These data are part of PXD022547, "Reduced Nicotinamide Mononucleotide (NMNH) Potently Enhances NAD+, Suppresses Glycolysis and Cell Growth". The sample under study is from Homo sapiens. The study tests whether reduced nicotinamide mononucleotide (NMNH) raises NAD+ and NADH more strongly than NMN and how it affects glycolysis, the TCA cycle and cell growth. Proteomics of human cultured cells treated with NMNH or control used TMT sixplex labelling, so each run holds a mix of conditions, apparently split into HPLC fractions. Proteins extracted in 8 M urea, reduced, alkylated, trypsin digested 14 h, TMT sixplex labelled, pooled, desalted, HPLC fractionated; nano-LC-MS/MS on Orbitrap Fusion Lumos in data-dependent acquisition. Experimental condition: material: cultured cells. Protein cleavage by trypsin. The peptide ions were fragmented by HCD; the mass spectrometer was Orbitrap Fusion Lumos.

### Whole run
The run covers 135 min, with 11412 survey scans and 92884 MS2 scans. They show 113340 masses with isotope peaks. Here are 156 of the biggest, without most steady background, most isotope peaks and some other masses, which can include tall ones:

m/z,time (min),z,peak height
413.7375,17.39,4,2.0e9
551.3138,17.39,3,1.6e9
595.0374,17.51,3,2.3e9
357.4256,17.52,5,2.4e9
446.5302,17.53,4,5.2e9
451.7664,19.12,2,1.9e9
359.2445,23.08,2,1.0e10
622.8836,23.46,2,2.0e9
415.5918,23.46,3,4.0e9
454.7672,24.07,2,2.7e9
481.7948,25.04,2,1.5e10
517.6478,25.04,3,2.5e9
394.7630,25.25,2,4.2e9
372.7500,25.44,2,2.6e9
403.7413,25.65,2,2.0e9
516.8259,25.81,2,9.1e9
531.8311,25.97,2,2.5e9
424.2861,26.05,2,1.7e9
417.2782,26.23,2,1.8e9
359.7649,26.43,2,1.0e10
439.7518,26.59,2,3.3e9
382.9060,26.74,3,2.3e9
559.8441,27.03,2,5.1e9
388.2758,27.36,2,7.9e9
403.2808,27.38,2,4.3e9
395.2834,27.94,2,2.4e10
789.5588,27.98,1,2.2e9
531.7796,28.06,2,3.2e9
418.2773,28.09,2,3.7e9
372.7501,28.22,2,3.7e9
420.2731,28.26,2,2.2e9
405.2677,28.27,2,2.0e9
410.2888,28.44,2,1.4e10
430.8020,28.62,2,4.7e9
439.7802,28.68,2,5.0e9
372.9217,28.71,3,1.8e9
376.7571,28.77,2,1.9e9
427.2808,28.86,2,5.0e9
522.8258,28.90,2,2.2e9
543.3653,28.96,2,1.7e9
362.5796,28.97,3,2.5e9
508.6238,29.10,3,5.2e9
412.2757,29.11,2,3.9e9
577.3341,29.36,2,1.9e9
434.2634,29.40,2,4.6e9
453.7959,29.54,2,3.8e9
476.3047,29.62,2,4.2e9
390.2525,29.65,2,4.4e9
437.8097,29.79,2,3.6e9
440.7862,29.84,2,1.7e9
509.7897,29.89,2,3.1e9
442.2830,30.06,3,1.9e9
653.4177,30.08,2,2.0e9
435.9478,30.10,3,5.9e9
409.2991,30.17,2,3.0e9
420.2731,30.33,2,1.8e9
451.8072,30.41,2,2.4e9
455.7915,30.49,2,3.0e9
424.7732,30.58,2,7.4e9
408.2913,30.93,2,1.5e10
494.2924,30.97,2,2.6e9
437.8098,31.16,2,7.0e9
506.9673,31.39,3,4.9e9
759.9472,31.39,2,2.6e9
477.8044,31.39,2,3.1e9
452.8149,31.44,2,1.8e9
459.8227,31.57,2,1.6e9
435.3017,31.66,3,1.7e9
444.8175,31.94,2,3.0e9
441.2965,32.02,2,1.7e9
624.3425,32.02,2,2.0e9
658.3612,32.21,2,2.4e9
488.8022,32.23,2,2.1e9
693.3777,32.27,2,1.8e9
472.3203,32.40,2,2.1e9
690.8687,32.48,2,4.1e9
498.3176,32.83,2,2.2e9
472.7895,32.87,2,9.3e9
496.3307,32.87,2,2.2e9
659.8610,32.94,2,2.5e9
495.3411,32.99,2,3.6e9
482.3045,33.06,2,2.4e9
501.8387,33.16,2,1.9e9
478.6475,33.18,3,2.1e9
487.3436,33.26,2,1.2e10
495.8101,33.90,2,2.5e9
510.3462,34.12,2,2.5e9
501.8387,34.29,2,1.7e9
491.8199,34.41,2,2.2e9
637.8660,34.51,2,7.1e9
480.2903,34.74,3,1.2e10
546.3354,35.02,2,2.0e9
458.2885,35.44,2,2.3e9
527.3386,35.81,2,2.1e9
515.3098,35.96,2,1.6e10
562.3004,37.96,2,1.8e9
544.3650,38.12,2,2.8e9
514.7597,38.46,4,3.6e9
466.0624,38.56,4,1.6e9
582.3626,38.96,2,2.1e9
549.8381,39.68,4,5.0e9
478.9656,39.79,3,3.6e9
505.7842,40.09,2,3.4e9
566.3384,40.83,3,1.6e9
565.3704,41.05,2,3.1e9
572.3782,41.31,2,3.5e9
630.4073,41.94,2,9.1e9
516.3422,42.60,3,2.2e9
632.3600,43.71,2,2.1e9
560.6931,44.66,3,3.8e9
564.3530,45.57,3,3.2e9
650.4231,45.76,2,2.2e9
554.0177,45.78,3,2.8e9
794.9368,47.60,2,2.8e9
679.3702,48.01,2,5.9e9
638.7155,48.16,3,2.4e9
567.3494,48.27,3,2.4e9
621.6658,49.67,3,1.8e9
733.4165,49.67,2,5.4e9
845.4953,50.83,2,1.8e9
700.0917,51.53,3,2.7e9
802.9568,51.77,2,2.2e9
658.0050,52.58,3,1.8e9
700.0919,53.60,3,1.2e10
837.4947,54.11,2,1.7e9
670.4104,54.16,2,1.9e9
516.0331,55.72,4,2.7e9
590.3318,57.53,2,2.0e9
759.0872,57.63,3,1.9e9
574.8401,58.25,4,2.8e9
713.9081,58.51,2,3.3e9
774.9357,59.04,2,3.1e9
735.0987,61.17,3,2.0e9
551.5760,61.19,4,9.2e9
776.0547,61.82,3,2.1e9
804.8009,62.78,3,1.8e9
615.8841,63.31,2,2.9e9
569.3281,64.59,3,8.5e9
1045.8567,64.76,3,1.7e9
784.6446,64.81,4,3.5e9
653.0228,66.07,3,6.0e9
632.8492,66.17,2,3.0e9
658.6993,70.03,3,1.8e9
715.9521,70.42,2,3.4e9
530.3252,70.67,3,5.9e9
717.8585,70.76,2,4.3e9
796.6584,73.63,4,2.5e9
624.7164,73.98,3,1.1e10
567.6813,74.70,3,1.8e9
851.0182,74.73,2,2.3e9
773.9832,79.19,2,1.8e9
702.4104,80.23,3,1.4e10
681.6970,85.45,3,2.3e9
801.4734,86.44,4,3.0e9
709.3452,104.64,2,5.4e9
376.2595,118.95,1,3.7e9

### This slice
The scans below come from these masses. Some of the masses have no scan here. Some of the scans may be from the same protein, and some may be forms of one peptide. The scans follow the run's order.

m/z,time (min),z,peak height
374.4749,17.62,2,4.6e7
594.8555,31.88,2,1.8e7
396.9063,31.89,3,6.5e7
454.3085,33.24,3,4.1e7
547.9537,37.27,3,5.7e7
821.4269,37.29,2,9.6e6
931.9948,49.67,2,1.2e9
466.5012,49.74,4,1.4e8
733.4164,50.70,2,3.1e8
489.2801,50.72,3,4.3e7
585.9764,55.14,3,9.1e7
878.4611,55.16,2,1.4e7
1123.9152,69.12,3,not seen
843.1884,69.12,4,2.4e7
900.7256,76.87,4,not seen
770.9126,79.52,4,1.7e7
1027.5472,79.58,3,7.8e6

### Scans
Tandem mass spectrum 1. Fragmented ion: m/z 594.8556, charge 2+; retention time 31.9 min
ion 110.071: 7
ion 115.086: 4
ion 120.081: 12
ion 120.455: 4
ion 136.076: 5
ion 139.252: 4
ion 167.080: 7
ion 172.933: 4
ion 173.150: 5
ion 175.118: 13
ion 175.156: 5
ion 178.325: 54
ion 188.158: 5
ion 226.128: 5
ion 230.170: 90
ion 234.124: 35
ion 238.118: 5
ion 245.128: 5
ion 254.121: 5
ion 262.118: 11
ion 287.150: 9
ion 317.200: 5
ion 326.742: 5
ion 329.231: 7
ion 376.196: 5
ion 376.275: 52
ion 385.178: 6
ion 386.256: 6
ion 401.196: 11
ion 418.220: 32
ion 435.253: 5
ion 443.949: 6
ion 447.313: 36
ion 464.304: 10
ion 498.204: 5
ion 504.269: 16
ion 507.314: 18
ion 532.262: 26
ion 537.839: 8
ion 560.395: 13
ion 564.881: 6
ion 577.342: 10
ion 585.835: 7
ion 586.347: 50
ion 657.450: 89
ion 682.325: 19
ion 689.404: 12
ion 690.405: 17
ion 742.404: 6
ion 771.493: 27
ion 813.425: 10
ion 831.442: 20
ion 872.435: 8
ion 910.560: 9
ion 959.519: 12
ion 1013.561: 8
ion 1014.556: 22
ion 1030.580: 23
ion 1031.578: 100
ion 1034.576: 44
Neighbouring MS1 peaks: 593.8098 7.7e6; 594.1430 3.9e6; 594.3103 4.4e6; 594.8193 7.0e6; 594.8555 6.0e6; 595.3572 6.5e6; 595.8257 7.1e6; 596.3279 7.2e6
Ions assigned: 376.275 [y1], 447.313 [y2], 560.395 [y3], 657.450 [y4], 329.231 [y4 2+], 771.493 [y5], 386.256 [y5 2+], 464.304 [y6 2+], 537.839 [y7 2+], 262.118 [b2], 418.220 [b3], 532.262 [b4], 742.404 [b6], 813.425 [b7], 910.560 [y6-NH3], 401.196 [b3-NH3], 234.124 [a2], 504.269 [a4], 586.347 [parent-NH3 2+], 120.081 [F immonium], 230.170 [cleaved tag]
Proposed sequence: NFRNPLAK(+229.16)
Probability: 99%
From: Alpha-enolase (ENO1, P06733)

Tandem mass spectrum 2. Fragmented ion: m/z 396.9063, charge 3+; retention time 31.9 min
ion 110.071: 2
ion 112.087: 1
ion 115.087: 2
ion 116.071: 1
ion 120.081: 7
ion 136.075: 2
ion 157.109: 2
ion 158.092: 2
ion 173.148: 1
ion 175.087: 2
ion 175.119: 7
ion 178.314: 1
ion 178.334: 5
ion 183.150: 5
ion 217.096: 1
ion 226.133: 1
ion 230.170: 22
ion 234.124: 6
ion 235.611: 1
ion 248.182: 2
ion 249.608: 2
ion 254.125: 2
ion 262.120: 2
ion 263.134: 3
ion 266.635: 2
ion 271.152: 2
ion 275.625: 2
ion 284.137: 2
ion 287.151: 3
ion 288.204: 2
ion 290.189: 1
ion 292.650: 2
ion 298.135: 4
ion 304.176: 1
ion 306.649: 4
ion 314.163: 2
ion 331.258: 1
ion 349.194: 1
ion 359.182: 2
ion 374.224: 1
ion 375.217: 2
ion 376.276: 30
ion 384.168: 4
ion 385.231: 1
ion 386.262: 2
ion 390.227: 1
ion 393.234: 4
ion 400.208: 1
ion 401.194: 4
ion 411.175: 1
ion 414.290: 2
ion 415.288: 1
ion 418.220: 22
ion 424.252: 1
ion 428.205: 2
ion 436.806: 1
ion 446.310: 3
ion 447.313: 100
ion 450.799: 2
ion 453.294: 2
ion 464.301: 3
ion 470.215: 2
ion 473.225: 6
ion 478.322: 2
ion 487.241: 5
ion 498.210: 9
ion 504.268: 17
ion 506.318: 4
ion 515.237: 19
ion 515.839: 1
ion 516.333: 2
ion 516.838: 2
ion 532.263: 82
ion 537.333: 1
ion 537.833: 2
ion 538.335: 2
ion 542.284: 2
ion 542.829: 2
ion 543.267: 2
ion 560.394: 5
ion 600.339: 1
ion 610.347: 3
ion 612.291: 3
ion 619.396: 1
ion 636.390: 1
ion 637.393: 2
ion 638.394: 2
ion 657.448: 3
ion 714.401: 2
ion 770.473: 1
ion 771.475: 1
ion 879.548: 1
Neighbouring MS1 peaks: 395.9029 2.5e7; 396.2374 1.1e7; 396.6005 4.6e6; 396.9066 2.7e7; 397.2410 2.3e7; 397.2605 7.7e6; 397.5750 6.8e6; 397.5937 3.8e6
Same neutral mass as scan 1, at another charge and at about the same time. The peaks in common include scan 1's b3, b4, y1, y2, y3, y4, y6 2+ and y7 2+.
Ions assigned: 376.276 [y1], 447.313 [y2], 560.394 [y3], 657.448 [y4], 464.301 [y6 2+], 537.833 [y7 2+], 262.120 [b2], 418.220 [b3], 532.263 [b4], 266.635 [b4 2+], 400.208 [b3-H2O], 401.194 [b3-NH3], 515.237 [b4-NH3], 612.291 [b5-NH3], 306.649 [b5-NH3 2+], 234.124 [a2], 390.227 [a3], 504.268 [a4], 271.152 [int(RN)], 304.176 [int(FR)], 112.087 [R-NH3 immonium], 120.081 [F immonium], 230.170 [cleaved tag], 538.335 [y7 2+ 13C]
Proposed sequence: NFRNPLAK(+229.16)
Probability: 99%
From: Alpha-enolase (ENO1, P06733)

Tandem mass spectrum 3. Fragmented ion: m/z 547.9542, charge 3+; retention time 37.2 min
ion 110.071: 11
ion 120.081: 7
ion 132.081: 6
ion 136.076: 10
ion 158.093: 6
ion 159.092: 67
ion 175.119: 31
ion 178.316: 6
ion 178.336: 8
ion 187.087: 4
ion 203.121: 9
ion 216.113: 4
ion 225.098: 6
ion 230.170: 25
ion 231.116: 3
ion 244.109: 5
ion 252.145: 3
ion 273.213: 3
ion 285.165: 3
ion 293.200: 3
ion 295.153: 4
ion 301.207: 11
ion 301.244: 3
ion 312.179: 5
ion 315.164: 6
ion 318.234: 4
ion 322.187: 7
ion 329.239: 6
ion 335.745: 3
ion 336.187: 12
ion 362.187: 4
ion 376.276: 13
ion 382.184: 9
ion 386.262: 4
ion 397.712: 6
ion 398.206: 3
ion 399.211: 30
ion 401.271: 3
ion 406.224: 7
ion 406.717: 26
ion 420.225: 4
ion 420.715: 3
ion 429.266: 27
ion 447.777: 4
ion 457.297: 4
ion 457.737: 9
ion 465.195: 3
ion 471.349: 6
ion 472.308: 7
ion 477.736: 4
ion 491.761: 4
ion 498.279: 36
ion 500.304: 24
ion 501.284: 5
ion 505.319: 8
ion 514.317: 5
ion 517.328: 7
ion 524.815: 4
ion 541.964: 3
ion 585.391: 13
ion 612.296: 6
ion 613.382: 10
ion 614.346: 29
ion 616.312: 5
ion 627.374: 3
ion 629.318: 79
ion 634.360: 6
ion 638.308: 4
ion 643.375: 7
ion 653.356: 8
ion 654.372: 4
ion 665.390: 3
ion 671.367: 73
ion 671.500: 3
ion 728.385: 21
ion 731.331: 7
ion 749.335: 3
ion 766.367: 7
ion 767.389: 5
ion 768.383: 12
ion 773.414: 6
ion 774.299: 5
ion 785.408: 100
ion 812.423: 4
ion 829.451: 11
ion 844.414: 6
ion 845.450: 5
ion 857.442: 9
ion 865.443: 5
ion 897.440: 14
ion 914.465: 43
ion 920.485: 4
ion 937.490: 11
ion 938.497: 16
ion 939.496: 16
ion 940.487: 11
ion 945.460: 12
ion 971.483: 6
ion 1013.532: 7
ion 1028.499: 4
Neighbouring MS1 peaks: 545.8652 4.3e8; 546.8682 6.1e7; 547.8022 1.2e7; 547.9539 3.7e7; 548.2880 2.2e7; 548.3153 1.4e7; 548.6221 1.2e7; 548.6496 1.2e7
Ions assigned: 175.119 [y1], 312.179 [y2], 399.211 [y3], 498.279 [y4], 629.318 [y5], 315.164 [y5 2+], 728.385 [y6], 785.408 [y7], 971.483 [y8], 1028.499 [y9], 301.207 [b1], 429.266 [b2], 500.304 [b3], 614.346 [b4], 671.367 [b5], 857.442 [b6], 914.465 [b7], 1013.532 [b8], 158.093 [y1-NH3], 295.153 [y2-NH3], 382.184 [y3-NH3], 612.296 [y5-NH3], 767.389 [y7-H2O], 768.383 [y7-NH3], 477.736 [y8-NH3 2+], 653.356 [b5-H2O], 897.440 [b7-NH3], 273.213 [a1], 401.271 [a2], 472.308 [a3], 643.375 [a5], 829.451 [a6], 203.121 [int(VM-CO)], 216.113 [int(GW-CO)], 225.098 [int(SH)], 231.116 [int(VM)], 244.109 [int(GW)], 110.071 [H immonium], 159.092 [W immonium], 230.170 [cleaved tag]
Proposed sequence: (+229.16)-AQANGWGVMVSHR
Probability: 99%
From: Alpha-enolase (ENO1, P06733)

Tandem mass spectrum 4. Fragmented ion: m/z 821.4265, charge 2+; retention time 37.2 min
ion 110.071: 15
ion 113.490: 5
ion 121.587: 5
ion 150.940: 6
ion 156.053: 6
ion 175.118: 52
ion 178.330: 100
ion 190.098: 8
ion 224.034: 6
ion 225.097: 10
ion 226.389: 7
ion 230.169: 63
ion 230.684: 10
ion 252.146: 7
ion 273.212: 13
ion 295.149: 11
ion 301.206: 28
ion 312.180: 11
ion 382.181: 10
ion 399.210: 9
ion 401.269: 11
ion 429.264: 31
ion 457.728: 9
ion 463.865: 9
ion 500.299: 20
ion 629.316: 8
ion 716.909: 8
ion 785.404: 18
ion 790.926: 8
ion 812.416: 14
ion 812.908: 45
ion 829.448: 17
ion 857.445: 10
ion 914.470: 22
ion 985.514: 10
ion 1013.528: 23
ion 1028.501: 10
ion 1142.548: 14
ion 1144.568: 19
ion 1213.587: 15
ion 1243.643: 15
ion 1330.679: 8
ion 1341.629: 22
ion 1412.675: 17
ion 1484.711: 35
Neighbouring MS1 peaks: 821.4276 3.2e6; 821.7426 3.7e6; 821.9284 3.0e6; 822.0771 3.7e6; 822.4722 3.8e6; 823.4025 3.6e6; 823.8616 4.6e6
The same neutral mass as scan 3, in a different charge state and at about the same time. Shared peaks include that scan's b7, b8, y1, y2, y3, y5, y7 and y9.
Ions assigned: 175.118 [y1], 312.180 [y2], 399.210 [y3], 629.316 [y5], 785.404 [y7], 1028.501 [y9], 1142.548 [y10], 1213.587 [y11], 1341.629 [y12], 301.206 [b1], 429.264 [b2], 500.299 [b3], 857.445 [b6], 914.470 [b7], 1013.528 [b8], 1144.568 [b9], 1243.643 [b10], 1330.679 [b11], 295.149 [y2-NH3], 382.181 [y3-NH3], 273.212 [a1], 401.269 [a2], 829.448 [a6], 812.416 [parent-H2O 2+], 812.908 [parent-NH3 2+], 225.097 [int(SH)], 110.071 [H immonium], 230.169 [cleaved tag]
Proposed sequence: (+229.16)-AQANGWGVMVSHR
Probability: 99%
From: Alpha-enolase (ENO1, P06733)

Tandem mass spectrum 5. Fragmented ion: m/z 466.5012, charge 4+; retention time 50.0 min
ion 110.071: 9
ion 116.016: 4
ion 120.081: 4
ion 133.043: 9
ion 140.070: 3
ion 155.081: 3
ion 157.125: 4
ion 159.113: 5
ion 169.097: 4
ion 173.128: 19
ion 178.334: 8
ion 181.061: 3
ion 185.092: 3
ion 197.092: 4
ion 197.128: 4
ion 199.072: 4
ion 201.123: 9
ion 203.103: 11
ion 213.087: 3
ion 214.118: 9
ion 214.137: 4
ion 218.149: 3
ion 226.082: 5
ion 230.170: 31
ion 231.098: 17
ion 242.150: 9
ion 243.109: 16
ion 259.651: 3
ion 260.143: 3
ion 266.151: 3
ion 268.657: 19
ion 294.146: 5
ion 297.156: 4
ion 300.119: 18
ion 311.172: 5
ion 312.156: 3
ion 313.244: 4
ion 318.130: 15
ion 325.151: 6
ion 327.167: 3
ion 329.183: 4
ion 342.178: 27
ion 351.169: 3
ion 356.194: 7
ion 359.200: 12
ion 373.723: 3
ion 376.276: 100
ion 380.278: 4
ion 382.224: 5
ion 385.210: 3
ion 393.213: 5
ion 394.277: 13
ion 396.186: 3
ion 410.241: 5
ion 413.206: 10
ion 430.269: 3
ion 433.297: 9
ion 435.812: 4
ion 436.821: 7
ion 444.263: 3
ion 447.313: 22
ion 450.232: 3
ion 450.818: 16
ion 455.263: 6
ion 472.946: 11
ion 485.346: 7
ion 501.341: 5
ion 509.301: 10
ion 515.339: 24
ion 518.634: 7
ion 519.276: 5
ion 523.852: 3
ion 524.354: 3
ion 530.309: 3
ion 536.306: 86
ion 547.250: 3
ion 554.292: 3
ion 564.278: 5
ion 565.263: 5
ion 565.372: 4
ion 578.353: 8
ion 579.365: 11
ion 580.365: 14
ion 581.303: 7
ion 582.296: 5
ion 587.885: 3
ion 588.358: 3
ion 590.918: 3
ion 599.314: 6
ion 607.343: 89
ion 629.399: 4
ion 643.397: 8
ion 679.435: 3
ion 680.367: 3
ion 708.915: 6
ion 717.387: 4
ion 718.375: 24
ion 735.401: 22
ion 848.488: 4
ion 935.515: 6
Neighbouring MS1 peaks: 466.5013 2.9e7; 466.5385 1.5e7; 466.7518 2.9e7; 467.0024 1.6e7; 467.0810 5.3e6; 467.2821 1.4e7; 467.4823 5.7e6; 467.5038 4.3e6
Ions assigned: 376.276 [y1], 536.306 [y2], 268.657 [y2 2+], 607.343 [y3], 735.401 [y4], 848.488 [y5], 935.515 [y6], 214.118 [b2], 342.178 [b3], 455.263 [b4], 599.314 [b6], 519.276 [y2-NH3], 260.143 [y2-NH3 2+], 717.387 [y4-H2O], 718.375 [y4-NH3], 197.092 [b2-NH3], 325.151 [b3-NH3], 581.303 [b6-H2O], 680.367 [b7-H2O], 173.128 [int(VT-CO)], 201.123 [int(VT)], 203.103 [int(TE-CO)], 213.087 [int(TE-H2O)], 231.098 [int(TE)], 242.150 [int(QI)], 243.109 [int(NQ)], 300.119 [int(TES-H2O)], 311.172 [int(SIQ-H2O)], 318.130 [int(TES)], 329.183 [int(SIQ)], 356.194 [int(NQI)], 133.043 [C(cam) immonium], 230.170 [cleaved tag]
Proposed sequence: VNQIGSVTESIQAC(+57.02)K(+229.16)
Probability: 50%
Close rivals: VNQIGSVTESLQAC(+57.02)K(+229.16) (confidence 50%)
Mass alone cannot separate the I and L versions.
From: Alpha-enolase (ENO1, P06733) (or a close relative)

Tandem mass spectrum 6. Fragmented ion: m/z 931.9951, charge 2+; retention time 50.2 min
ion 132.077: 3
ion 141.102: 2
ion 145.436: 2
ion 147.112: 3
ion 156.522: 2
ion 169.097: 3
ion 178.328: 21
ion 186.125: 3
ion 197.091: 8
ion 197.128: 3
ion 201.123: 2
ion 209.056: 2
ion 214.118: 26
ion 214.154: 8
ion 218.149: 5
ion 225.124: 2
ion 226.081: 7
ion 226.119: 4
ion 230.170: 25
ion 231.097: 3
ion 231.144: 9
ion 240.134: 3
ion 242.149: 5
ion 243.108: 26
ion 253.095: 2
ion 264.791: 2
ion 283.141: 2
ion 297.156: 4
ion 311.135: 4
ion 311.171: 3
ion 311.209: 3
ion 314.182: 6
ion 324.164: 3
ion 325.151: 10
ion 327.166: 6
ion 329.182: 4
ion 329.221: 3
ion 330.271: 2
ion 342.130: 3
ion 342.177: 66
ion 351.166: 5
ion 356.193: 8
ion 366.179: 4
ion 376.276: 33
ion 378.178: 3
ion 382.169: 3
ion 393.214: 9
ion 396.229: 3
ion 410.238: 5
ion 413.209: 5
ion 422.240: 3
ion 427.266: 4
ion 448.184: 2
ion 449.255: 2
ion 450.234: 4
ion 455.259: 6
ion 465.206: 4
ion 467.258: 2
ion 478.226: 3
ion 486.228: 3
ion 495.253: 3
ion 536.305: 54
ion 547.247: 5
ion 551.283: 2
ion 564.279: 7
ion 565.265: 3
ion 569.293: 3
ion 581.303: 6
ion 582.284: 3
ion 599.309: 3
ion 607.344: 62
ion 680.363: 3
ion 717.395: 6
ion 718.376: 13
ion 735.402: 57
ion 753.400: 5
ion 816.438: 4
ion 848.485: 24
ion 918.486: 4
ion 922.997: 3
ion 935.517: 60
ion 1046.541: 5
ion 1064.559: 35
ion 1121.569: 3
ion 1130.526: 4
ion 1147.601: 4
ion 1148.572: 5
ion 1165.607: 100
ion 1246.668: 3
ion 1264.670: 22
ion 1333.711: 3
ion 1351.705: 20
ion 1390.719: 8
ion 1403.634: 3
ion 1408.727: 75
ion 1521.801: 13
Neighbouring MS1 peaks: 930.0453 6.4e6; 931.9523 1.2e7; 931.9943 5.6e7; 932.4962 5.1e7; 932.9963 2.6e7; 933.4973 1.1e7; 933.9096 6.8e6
Ions assigned: 376.276 [y1], 536.305 [y2], 607.344 [y3], 735.402 [y4], 848.485 [y5], 935.517 [y6], 1064.559 [y7], 1165.607 [y8], 1264.670 [y9], 1351.705 [y10], 1408.727 [y11], 1521.801 [y12], 214.118 [b2], 342.177 [b3], 455.259 [b4], 599.309 [b6], 717.395 [y4-H2O], 718.376 [y4-NH3], 918.486 [y6-NH3], 1046.541 [y7-H2O], 1147.601 [y8-H2O], 1148.572 [y8-NH3], 1246.668 [y9-H2O], 1390.719 [y11-H2O], 816.438 [y13-H2O 2+], 197.091 [b2-NH3], 324.164 [b3-H2O], 325.151 [b3-NH3], 495.253 [b5-NH3], 581.303 [b6-H2O], 582.284 [b6-NH3], 186.125 [a2], 314.182 [a3], 427.266 [a4], 922.997 [parent-H2O 2+], 201.123 [int(VT)], 214.154 [int(QI-CO)], 231.097 [int(TE)], 242.149 [int(QI)], 243.108 [int(NQ)], 311.171 [int(SIQ-H2O)], 329.182 [int(SIQ)], 356.193 [int(NQI)], 230.170 [cleaved tag]
Proposed sequence: VNQIGSVTESIQAC(+57.02)K(+229.16)
Probability: 50%
Close rivals: VNQIGSVTESLQAC(+57.02)K(+229.16) (confidence 50%)
Mass alone cannot separate the I and L versions.
From: Alpha-enolase (ENO1, P06733) (or a close relative)

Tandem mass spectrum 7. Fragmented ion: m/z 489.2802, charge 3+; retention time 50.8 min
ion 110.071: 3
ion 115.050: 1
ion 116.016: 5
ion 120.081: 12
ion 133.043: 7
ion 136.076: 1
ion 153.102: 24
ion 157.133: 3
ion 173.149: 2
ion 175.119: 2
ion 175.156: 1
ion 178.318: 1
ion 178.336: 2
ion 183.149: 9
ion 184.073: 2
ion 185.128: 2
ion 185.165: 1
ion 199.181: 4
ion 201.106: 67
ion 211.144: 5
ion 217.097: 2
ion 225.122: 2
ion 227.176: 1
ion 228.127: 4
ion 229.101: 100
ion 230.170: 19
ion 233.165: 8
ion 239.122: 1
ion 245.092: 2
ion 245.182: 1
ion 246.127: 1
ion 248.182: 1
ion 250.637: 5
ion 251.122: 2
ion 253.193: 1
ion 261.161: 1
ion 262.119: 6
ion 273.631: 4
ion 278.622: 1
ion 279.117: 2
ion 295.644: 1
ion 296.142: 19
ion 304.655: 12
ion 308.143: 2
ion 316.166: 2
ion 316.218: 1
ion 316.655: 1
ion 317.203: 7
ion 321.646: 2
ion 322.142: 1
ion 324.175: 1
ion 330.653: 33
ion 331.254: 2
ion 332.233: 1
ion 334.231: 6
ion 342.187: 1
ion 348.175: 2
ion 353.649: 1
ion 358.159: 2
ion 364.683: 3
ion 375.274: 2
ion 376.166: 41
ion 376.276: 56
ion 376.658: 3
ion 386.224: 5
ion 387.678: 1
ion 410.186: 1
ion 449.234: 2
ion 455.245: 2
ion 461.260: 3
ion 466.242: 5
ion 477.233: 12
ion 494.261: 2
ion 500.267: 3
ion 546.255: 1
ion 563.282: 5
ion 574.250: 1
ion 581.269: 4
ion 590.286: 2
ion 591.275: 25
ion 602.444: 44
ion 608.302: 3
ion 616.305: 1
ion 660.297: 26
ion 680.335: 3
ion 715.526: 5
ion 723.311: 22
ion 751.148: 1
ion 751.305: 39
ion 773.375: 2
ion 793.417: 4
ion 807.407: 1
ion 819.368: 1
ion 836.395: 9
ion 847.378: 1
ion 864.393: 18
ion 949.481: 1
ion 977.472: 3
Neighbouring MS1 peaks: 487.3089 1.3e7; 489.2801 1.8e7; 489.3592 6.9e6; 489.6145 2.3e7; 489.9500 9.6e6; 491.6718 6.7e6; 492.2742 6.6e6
Ions assigned: 376.276 [y1], 245.182 [y2 2+], 602.444 [y3], 715.526 [y4], 317.203 [b1], 477.233 [b2], 591.275 [b3], 751.305 [b4], 864.393 [b5], 977.472 [b6], 574.250 [b3-NH3], 449.234 [a2], 563.282 [a3], 723.311 [a4], 836.395 [a5], 949.481 [a6], 133.043 [C(cam) immonium], 230.170 [cleaved tag]
Proposed sequence: (+229.16)-SC(+57.02)NC(+57.02)LLLK(+229.16)
Probability: 99%
From: Alpha-enolase (ENO1, P06733)

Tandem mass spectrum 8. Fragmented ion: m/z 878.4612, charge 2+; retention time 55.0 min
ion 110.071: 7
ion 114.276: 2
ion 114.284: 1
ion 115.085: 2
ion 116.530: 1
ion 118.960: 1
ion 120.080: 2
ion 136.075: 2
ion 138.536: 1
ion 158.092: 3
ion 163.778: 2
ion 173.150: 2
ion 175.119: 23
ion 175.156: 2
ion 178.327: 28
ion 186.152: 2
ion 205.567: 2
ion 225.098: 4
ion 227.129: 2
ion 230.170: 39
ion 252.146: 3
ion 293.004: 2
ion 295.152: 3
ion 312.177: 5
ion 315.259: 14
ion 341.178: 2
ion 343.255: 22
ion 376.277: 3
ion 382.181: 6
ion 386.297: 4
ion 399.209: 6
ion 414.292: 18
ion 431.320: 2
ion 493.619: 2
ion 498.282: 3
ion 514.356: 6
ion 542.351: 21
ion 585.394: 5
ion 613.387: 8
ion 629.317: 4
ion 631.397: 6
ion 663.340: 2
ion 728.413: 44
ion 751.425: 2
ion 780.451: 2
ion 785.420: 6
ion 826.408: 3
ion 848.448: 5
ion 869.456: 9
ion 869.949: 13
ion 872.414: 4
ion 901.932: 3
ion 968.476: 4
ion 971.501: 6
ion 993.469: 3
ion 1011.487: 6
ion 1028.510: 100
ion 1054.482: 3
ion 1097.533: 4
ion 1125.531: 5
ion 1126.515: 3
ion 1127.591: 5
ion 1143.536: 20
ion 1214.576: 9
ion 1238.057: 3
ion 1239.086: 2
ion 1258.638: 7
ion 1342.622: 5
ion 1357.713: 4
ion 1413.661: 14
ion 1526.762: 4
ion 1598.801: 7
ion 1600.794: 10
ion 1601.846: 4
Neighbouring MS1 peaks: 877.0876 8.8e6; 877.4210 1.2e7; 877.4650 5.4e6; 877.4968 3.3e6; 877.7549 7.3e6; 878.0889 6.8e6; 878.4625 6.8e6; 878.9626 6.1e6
Compared with scan 3, this peptide measures about 114.07 Da heavier. The peaks in common include that scan's y1, y2, y3, y4, y5 and y9. Moved by the same mass: that scan's b4 to 728.413 (b5 here), b6 to 971.501 (b7 here), b8 to 1127.591 (b9 here).
Ions assigned: 175.119 [y1], 312.177 [y2], 399.209 [y3], 498.282 [y4], 629.317 [y5], 1028.510 [y9], 1143.536 [y10], 1214.576 [y11], 1342.622 [y12], 1413.661 [y13], 343.255 [b1], 414.292 [b2], 542.351 [b3], 613.387 [b4], 728.413 [b5], 971.501 [b7], 1127.591 [b9], 1258.638 [b10], 1357.713 [b11], 158.092 [y1-NH3], 295.152 [y2-NH3], 382.181 [y3-NH3], 1011.487 [y9-NH3], 1125.531 [y10-H2O], 1126.515 [y10-NH3], 315.259 [a1], 386.297 [a2], 514.356 [a3], 585.394 [a4], 869.456 [parent-H2O 2+], 869.949 [parent-NH3 2+], 225.098 [int(SH)], 110.071 [H immonium], 230.170 [cleaved tag]
Proposed sequence: (+229.16)-LAQAN(+0.98)GWGVMVSHR
Probability: 99%
From: Alpha-enolase (ENO1, P06733)

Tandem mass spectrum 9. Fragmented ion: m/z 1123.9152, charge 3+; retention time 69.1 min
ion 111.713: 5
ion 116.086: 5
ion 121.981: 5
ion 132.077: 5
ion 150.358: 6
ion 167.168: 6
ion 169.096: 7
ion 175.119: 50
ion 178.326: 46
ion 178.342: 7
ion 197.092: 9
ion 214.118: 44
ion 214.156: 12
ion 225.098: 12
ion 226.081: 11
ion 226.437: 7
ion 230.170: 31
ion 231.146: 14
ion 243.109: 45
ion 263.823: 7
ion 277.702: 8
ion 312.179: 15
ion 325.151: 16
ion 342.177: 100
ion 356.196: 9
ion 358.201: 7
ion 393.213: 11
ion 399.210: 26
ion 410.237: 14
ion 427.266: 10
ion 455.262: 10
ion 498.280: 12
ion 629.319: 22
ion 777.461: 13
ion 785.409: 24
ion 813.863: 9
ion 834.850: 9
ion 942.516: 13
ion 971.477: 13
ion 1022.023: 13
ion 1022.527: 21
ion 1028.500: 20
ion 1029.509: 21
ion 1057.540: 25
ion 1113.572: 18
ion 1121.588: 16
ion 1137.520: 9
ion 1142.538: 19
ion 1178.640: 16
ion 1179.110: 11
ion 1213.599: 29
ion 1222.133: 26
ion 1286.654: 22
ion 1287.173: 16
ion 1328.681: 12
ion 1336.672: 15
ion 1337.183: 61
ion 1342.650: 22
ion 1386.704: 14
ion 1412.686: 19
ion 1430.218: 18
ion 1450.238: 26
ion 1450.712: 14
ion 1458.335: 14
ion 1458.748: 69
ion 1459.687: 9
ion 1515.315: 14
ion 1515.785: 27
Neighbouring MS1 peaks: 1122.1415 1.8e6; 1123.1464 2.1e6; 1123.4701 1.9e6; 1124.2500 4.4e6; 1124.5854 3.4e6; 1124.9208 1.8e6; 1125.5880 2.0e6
Compared with scan 3, the neutral mass is about 1727.88 Da heavier. Recurring here: that scan's y1, y2, y3, y4, y5, y7, y8 and y9.
Ions assigned: 175.119 [y1], 312.179 [y2], 399.210 [y3], 498.280 [y4], 629.319 [y5], 785.409 [y7], 393.213 [y7 2+], 971.477 [y8], 1028.500 [y9], 1142.538 [y10], 1213.599 [y11], 1412.686 [y13], 1022.023 [y16 2+], 1057.540 [y17 2+], 1121.588 [y18 2+], 1336.672 [y22 2+], 214.118 [b2], 342.177 [b3], 455.262 [b4], 197.092 [b2-NH3], 325.151 [b3-NH3], 427.266 [a4], 243.109 [int(ANG)], 356.196 [int(NQI)], 230.170 [cleaved tag], 1022.527 [y16 2+ 13C], 1029.509 [y9 13C]
Proposed sequence: VNQIGSVTESLQAC(+57.02)K(+229.16)LAQANGWGVMVSHR
Probability: 99%
From: Alpha-enolase (ENO1, P06733)

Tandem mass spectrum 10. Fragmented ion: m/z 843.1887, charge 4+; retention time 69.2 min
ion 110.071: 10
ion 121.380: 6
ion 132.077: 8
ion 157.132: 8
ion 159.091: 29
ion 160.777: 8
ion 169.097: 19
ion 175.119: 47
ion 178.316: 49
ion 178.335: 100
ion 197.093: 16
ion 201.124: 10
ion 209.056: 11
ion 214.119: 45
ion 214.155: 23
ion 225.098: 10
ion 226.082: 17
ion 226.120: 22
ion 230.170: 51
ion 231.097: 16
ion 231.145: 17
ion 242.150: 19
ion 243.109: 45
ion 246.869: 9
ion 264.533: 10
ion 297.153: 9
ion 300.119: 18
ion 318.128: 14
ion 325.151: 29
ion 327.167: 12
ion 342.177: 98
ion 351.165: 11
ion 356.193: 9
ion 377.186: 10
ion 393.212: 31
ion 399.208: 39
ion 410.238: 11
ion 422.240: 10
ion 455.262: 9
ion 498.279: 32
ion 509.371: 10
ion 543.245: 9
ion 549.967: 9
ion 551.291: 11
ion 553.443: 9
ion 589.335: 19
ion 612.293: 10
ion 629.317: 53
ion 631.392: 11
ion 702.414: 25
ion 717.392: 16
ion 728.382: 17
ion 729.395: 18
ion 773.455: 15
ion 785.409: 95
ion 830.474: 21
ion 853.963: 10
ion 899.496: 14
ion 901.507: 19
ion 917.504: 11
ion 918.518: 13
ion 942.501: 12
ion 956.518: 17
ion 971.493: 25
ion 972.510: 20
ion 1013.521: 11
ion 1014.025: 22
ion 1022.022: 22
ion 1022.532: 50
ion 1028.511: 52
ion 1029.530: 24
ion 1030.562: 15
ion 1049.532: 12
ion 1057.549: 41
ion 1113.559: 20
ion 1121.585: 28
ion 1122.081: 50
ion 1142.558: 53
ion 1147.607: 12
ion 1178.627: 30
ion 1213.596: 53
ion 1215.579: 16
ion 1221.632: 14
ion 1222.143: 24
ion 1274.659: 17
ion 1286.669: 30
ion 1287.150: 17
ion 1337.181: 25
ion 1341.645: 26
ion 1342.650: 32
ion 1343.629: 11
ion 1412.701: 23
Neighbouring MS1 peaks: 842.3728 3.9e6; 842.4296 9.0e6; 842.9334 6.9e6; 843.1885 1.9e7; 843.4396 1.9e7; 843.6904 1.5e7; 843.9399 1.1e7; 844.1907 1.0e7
Same neutral mass as scan 9, at another charge and at about the same time. Shared peaks include that scan's y8, y9, y10, y11, y13, y16 2+, y17 2+ and y18 2+.
Ions assigned: 175.119 [y1], 399.208 [y3], 498.279 [y4], 629.317 [y5], 728.382 [y6], 785.409 [y7], 393.212 [y7 2+], 971.493 [y8], 1028.511 [y9], 1142.558 [y10], 1213.596 [y11], 1341.645 [y12], 1412.701 [y13], 1022.022 [y16 2+], 1057.549 [y17 2+], 1121.585 [y18 2+], 1221.632 [y20 2+], 972.510 [y25 3+], 214.119 [b2], 342.177 [b3], 455.262 [b4], 612.293 [y5-NH3], 1013.521 [y16-NH3 2+], 197.093 [b2-NH3], 325.151 [b3-NH3], 201.124 [int(VT)], 214.155 [int(QI-CO)], 225.098 [int(SH)], 231.097 [int(TE)], 242.150 [int(QI)], 243.109 [int(NQ)], 300.119 [int(TES-H2O)], 318.128 [int(TES)], 356.193 [int(NQI)], 589.335 [int(AC(+57.02)K(+229.16))], 702.414 [int(AC(+57.02)K(+229.16)L)], 717.392 [int(QAC(+57.02)K(+229.16))], 110.071 [H immonium], 159.091 [W immonium], 230.170 [cleaved tag], 1014.025 [y16-NH3 2+ 13C], 1022.532 [y16 2+ 13C], 1122.081 [y18 2+ 13C], 1222.143 [y20 2+ 13C], 1342.650 [y12 13C]
Proposed sequence: VNQIGSVTESLQAC(+57.02)K(+229.16)LAQANGWGVMVSHR
Probability: 99%
From: Alpha-enolase (ENO1, P06733)

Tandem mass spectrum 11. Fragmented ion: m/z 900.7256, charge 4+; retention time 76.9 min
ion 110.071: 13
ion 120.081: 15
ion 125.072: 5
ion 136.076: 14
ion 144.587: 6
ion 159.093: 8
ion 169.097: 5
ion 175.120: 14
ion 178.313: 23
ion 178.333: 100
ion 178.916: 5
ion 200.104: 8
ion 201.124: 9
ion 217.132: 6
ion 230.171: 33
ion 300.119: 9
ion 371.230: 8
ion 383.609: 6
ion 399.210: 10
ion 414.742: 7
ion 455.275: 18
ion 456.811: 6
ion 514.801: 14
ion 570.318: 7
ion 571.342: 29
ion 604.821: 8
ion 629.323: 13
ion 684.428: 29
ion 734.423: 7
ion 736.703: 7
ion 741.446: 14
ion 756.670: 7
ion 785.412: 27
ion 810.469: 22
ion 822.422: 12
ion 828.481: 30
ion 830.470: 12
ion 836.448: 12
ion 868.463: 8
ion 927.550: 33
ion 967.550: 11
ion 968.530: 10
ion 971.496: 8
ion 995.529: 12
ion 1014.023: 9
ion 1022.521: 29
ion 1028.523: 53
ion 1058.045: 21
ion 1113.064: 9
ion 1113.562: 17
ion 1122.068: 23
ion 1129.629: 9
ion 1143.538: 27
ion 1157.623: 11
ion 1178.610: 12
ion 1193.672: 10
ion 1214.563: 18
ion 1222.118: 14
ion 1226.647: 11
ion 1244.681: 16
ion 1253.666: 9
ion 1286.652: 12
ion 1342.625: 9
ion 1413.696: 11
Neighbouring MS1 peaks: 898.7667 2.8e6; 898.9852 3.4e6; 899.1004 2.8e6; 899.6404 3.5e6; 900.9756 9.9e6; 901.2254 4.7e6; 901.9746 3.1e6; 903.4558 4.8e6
Compared with scan 10, this peptide measures about 230.15 Da heavier. Recurring here: scan 10's y1, y3, y5, y7, y8 and y9.
Ions assigned: 175.120 [y1], 399.210 [y3], 629.323 [y5], 785.412 [y7], 971.496 [y8], 1028.523 [y9], 1143.538 [y10], 1214.563 [y11], 1342.625 [y12], 1413.696 [y13], 1022.521 [y16 2+], 1058.045 [y17 2+], 1122.068 [y18 2+], 1178.610 [y19 2+], 1222.118 [y20 2+], 1286.652 [y21 2+], 571.342 [b3], 684.428 [b4], 741.446 [b5], 828.481 [b6], 927.550 [b7], 1157.623 [b9], 1244.681 [b10], 1129.629 [b17 2+], 1193.672 [b18 2+], 1014.023 [y16-NH3 2+], 1113.064 [y18-H2O 2+], 1113.562 [y18-NH3 2+], 810.469 [b6-H2O], 1226.647 [b10-H2O], 200.104 [int(QA)], 201.124 [int(VT)], 110.071 [H immonium], 159.093 [W immonium], 230.171 [cleaved tag]
Proposed sequence: (+229.16)-VNQIGSVTESLQAC(+57.02)K(+229.16)LAQAN(+0.98)GWGVMVSHR
Probability: 99%
From: Alpha-enolase (ENO1, P06733)

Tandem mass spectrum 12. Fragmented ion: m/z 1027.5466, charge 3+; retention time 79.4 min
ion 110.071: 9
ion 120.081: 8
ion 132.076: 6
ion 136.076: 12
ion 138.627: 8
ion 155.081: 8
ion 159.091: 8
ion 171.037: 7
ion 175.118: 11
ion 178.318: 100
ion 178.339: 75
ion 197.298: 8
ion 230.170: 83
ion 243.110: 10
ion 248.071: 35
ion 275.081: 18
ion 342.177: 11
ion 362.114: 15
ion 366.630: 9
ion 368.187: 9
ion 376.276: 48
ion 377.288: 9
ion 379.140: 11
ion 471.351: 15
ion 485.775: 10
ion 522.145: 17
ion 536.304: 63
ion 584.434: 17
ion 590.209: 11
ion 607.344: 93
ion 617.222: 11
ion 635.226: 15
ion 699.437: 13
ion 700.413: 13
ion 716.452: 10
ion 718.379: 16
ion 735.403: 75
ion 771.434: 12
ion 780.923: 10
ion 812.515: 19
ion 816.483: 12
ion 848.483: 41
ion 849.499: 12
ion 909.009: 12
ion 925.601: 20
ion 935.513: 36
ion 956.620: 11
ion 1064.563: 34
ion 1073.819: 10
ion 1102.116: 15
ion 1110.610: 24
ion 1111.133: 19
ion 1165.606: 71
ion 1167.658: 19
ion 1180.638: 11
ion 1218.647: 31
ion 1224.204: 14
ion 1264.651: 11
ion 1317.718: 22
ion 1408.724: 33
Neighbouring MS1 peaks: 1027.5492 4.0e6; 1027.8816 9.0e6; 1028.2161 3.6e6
Ions assigned: 376.276 [y1], 536.304 [y2], 607.344 [y3], 735.403 [y4], 848.483 [y5], 935.513 [y6], 1064.563 [y7], 1165.606 [y8], 1408.724 [y11], 1110.610 [y16 2+], 248.071 [b2], 362.114 [b3], 522.145 [b4], 635.226 [b5], 1218.647 [b8], 1317.718 [b9], 718.379 [y4-NH3], 1102.116 [y16-NH3 2+], 617.222 [b5-H2O], 1264.651 [b21-NH3 2+], 243.110 [int(NQ)], 275.081 [int(C(+57.02)N)], 342.177 [int(VNQ)], 471.351 [int(LK(+229.16))], 584.434 [int(LLK(+229.16))], 699.437 [int(K(+229.16)VNQ)], 230.170 [cleaved tag]
Proposed sequence: SC(+57.02)NC(+57.02)LLLK(+229.16)VNQIGSVTESLQAC(+57.02)K(+229.16)
Probability: 99%
From: Alpha-enolase (ENO1, P06733)

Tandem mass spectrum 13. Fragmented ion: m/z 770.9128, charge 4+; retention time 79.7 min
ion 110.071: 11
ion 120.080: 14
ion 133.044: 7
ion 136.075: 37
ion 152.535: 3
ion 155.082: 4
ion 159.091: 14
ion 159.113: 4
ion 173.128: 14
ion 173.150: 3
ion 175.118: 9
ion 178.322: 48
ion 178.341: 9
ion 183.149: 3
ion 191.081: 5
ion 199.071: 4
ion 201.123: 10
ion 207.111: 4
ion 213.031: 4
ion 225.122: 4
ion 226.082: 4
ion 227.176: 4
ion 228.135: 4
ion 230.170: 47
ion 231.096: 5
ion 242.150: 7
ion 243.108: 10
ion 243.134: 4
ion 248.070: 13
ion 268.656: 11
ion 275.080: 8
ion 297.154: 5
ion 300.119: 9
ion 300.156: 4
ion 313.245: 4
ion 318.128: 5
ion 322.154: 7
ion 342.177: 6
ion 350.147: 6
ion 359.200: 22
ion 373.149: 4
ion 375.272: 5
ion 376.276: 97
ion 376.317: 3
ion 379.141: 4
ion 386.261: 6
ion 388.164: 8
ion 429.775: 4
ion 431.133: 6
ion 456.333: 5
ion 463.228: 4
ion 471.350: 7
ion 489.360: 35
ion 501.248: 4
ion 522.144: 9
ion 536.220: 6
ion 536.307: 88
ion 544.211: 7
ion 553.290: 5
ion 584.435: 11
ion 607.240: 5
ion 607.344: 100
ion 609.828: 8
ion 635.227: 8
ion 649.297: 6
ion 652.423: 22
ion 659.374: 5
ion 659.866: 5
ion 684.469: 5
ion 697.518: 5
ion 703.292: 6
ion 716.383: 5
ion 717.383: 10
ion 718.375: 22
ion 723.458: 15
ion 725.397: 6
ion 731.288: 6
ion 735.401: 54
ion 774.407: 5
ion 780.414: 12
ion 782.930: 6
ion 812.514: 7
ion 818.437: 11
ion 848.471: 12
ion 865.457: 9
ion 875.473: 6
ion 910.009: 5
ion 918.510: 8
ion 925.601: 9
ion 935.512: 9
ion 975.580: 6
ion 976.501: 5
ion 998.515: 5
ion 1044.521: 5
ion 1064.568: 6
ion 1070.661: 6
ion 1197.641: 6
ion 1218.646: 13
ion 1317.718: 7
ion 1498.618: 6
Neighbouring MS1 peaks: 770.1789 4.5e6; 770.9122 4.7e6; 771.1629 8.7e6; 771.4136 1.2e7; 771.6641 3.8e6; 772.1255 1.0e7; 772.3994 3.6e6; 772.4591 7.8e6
The same neutral mass as scan 12, in a different charge state and at about the same time. Shared peaks include that scan's b9, y1, y2, y3, y4, y5, y6 and y7.
Ions assigned: 376.276 [y1], 536.307 [y2], 268.656 [y2 2+], 607.344 [y3], 735.401 [y4], 848.471 [y5], 935.512 [y6], 1064.568 [y7], 248.070 [b2], 522.144 [b4], 635.227 [b5], 1218.646 [b8], 609.828 [b8 2+], 1317.718 [b9], 659.374 [b9 2+], 716.383 [b10 2+], 780.414 [b11 2+], 865.457 [b13 2+], 718.375 [y4-NH3], 731.288 [b6-NH3], 173.128 [int(VT-CO)], 201.123 [int(VT)], 227.176 [int(LL)], 231.096 [int(TE)], 242.150 [int(QI)], 243.108 [int(NQ)], 275.080 [int(C(+57.02)N)], 300.119 [int(TES-H2O)], 318.128 [int(TES)], 342.177 [int(VNQ)], 388.164 [int(NC(+57.02)L)], 471.350 [int(LK(+229.16))], 501.248 [int(NC(+57.02)LL)], 584.435 [int(LLK(+229.16))], 697.518 [int(LLLK(+229.16))], 133.044 [C(cam) immonium], 230.170 [cleaved tag]
Proposed sequence: SC(+57.02)NC(+57.02)LLLK(+229.16)VNQIGSVTESLQAC(+57.02)K(+229.16)
Probability: 99%
From: Alpha-enolase (ENO1, P06733)

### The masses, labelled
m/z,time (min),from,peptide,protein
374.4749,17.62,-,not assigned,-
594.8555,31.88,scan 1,NFRNPLAK(+229.16),ENO1
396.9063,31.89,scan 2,NFRNPLAK(+229.16),ENO1
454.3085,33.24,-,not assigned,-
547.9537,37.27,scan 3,(+229.16)-AQANGWGVMVSHR,ENO1
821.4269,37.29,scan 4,(+229.16)-AQANGWGVMVSHR,ENO1
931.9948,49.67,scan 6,VNQIGSVTESIQAC(+57.02)K(+229.16) (I or L uncertain),ENO1 (or a close relative)
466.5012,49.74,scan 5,VNQIGSVTESIQAC(+57.02)K(+229.16) (I or L uncertain),ENO1 (or a close relative)
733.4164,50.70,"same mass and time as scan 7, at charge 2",(+229.16)-SC(+57.02)NC(+57.02)LLLK(+229.16),ENO1
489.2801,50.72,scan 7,(+229.16)-SC(+57.02)NC(+57.02)LLLK(+229.16),ENO1
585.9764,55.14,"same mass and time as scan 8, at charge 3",(+229.16)-LAQAN(+0.98)GWGVMVSHR,ENO1
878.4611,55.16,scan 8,(+229.16)-LAQAN(+0.98)GWGVMVSHR,ENO1
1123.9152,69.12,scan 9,VNQIGSVTESLQAC(+57.02)K(+229.16)LAQANGWGVMVSHR,ENO1
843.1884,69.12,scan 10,VNQIGSVTESLQAC(+57.02)K(+229.16)LAQANGWGVMVSHR,ENO1
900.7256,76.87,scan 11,(+229.16)-VNQIGSVTESLQAC(+57.02)K(+229.16)LAQAN(+0.98)GWGVMVSHR,ENO1
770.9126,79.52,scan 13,SC(+57.02)NC(+57.02)LLLK(+229.16)VNQIGSVTESLQAC(+57.02)K(+229.16),ENO1
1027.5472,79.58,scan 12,SC(+57.02)NC(+57.02)LLLK(+229.16)VNQIGSVTESLQAC(+57.02)K(+229.16),ENO1

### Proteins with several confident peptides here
- Scans 1, 2, 3, 4, 5, 6, 7, 8, 9, 10, 11, 12 and 13: 7 peptides of Alpha-enolase (ENO1, P06733). These scans cover residues 336-372 and 427-434 of its 434 residues. 1 of the peptides could also come from a close relative.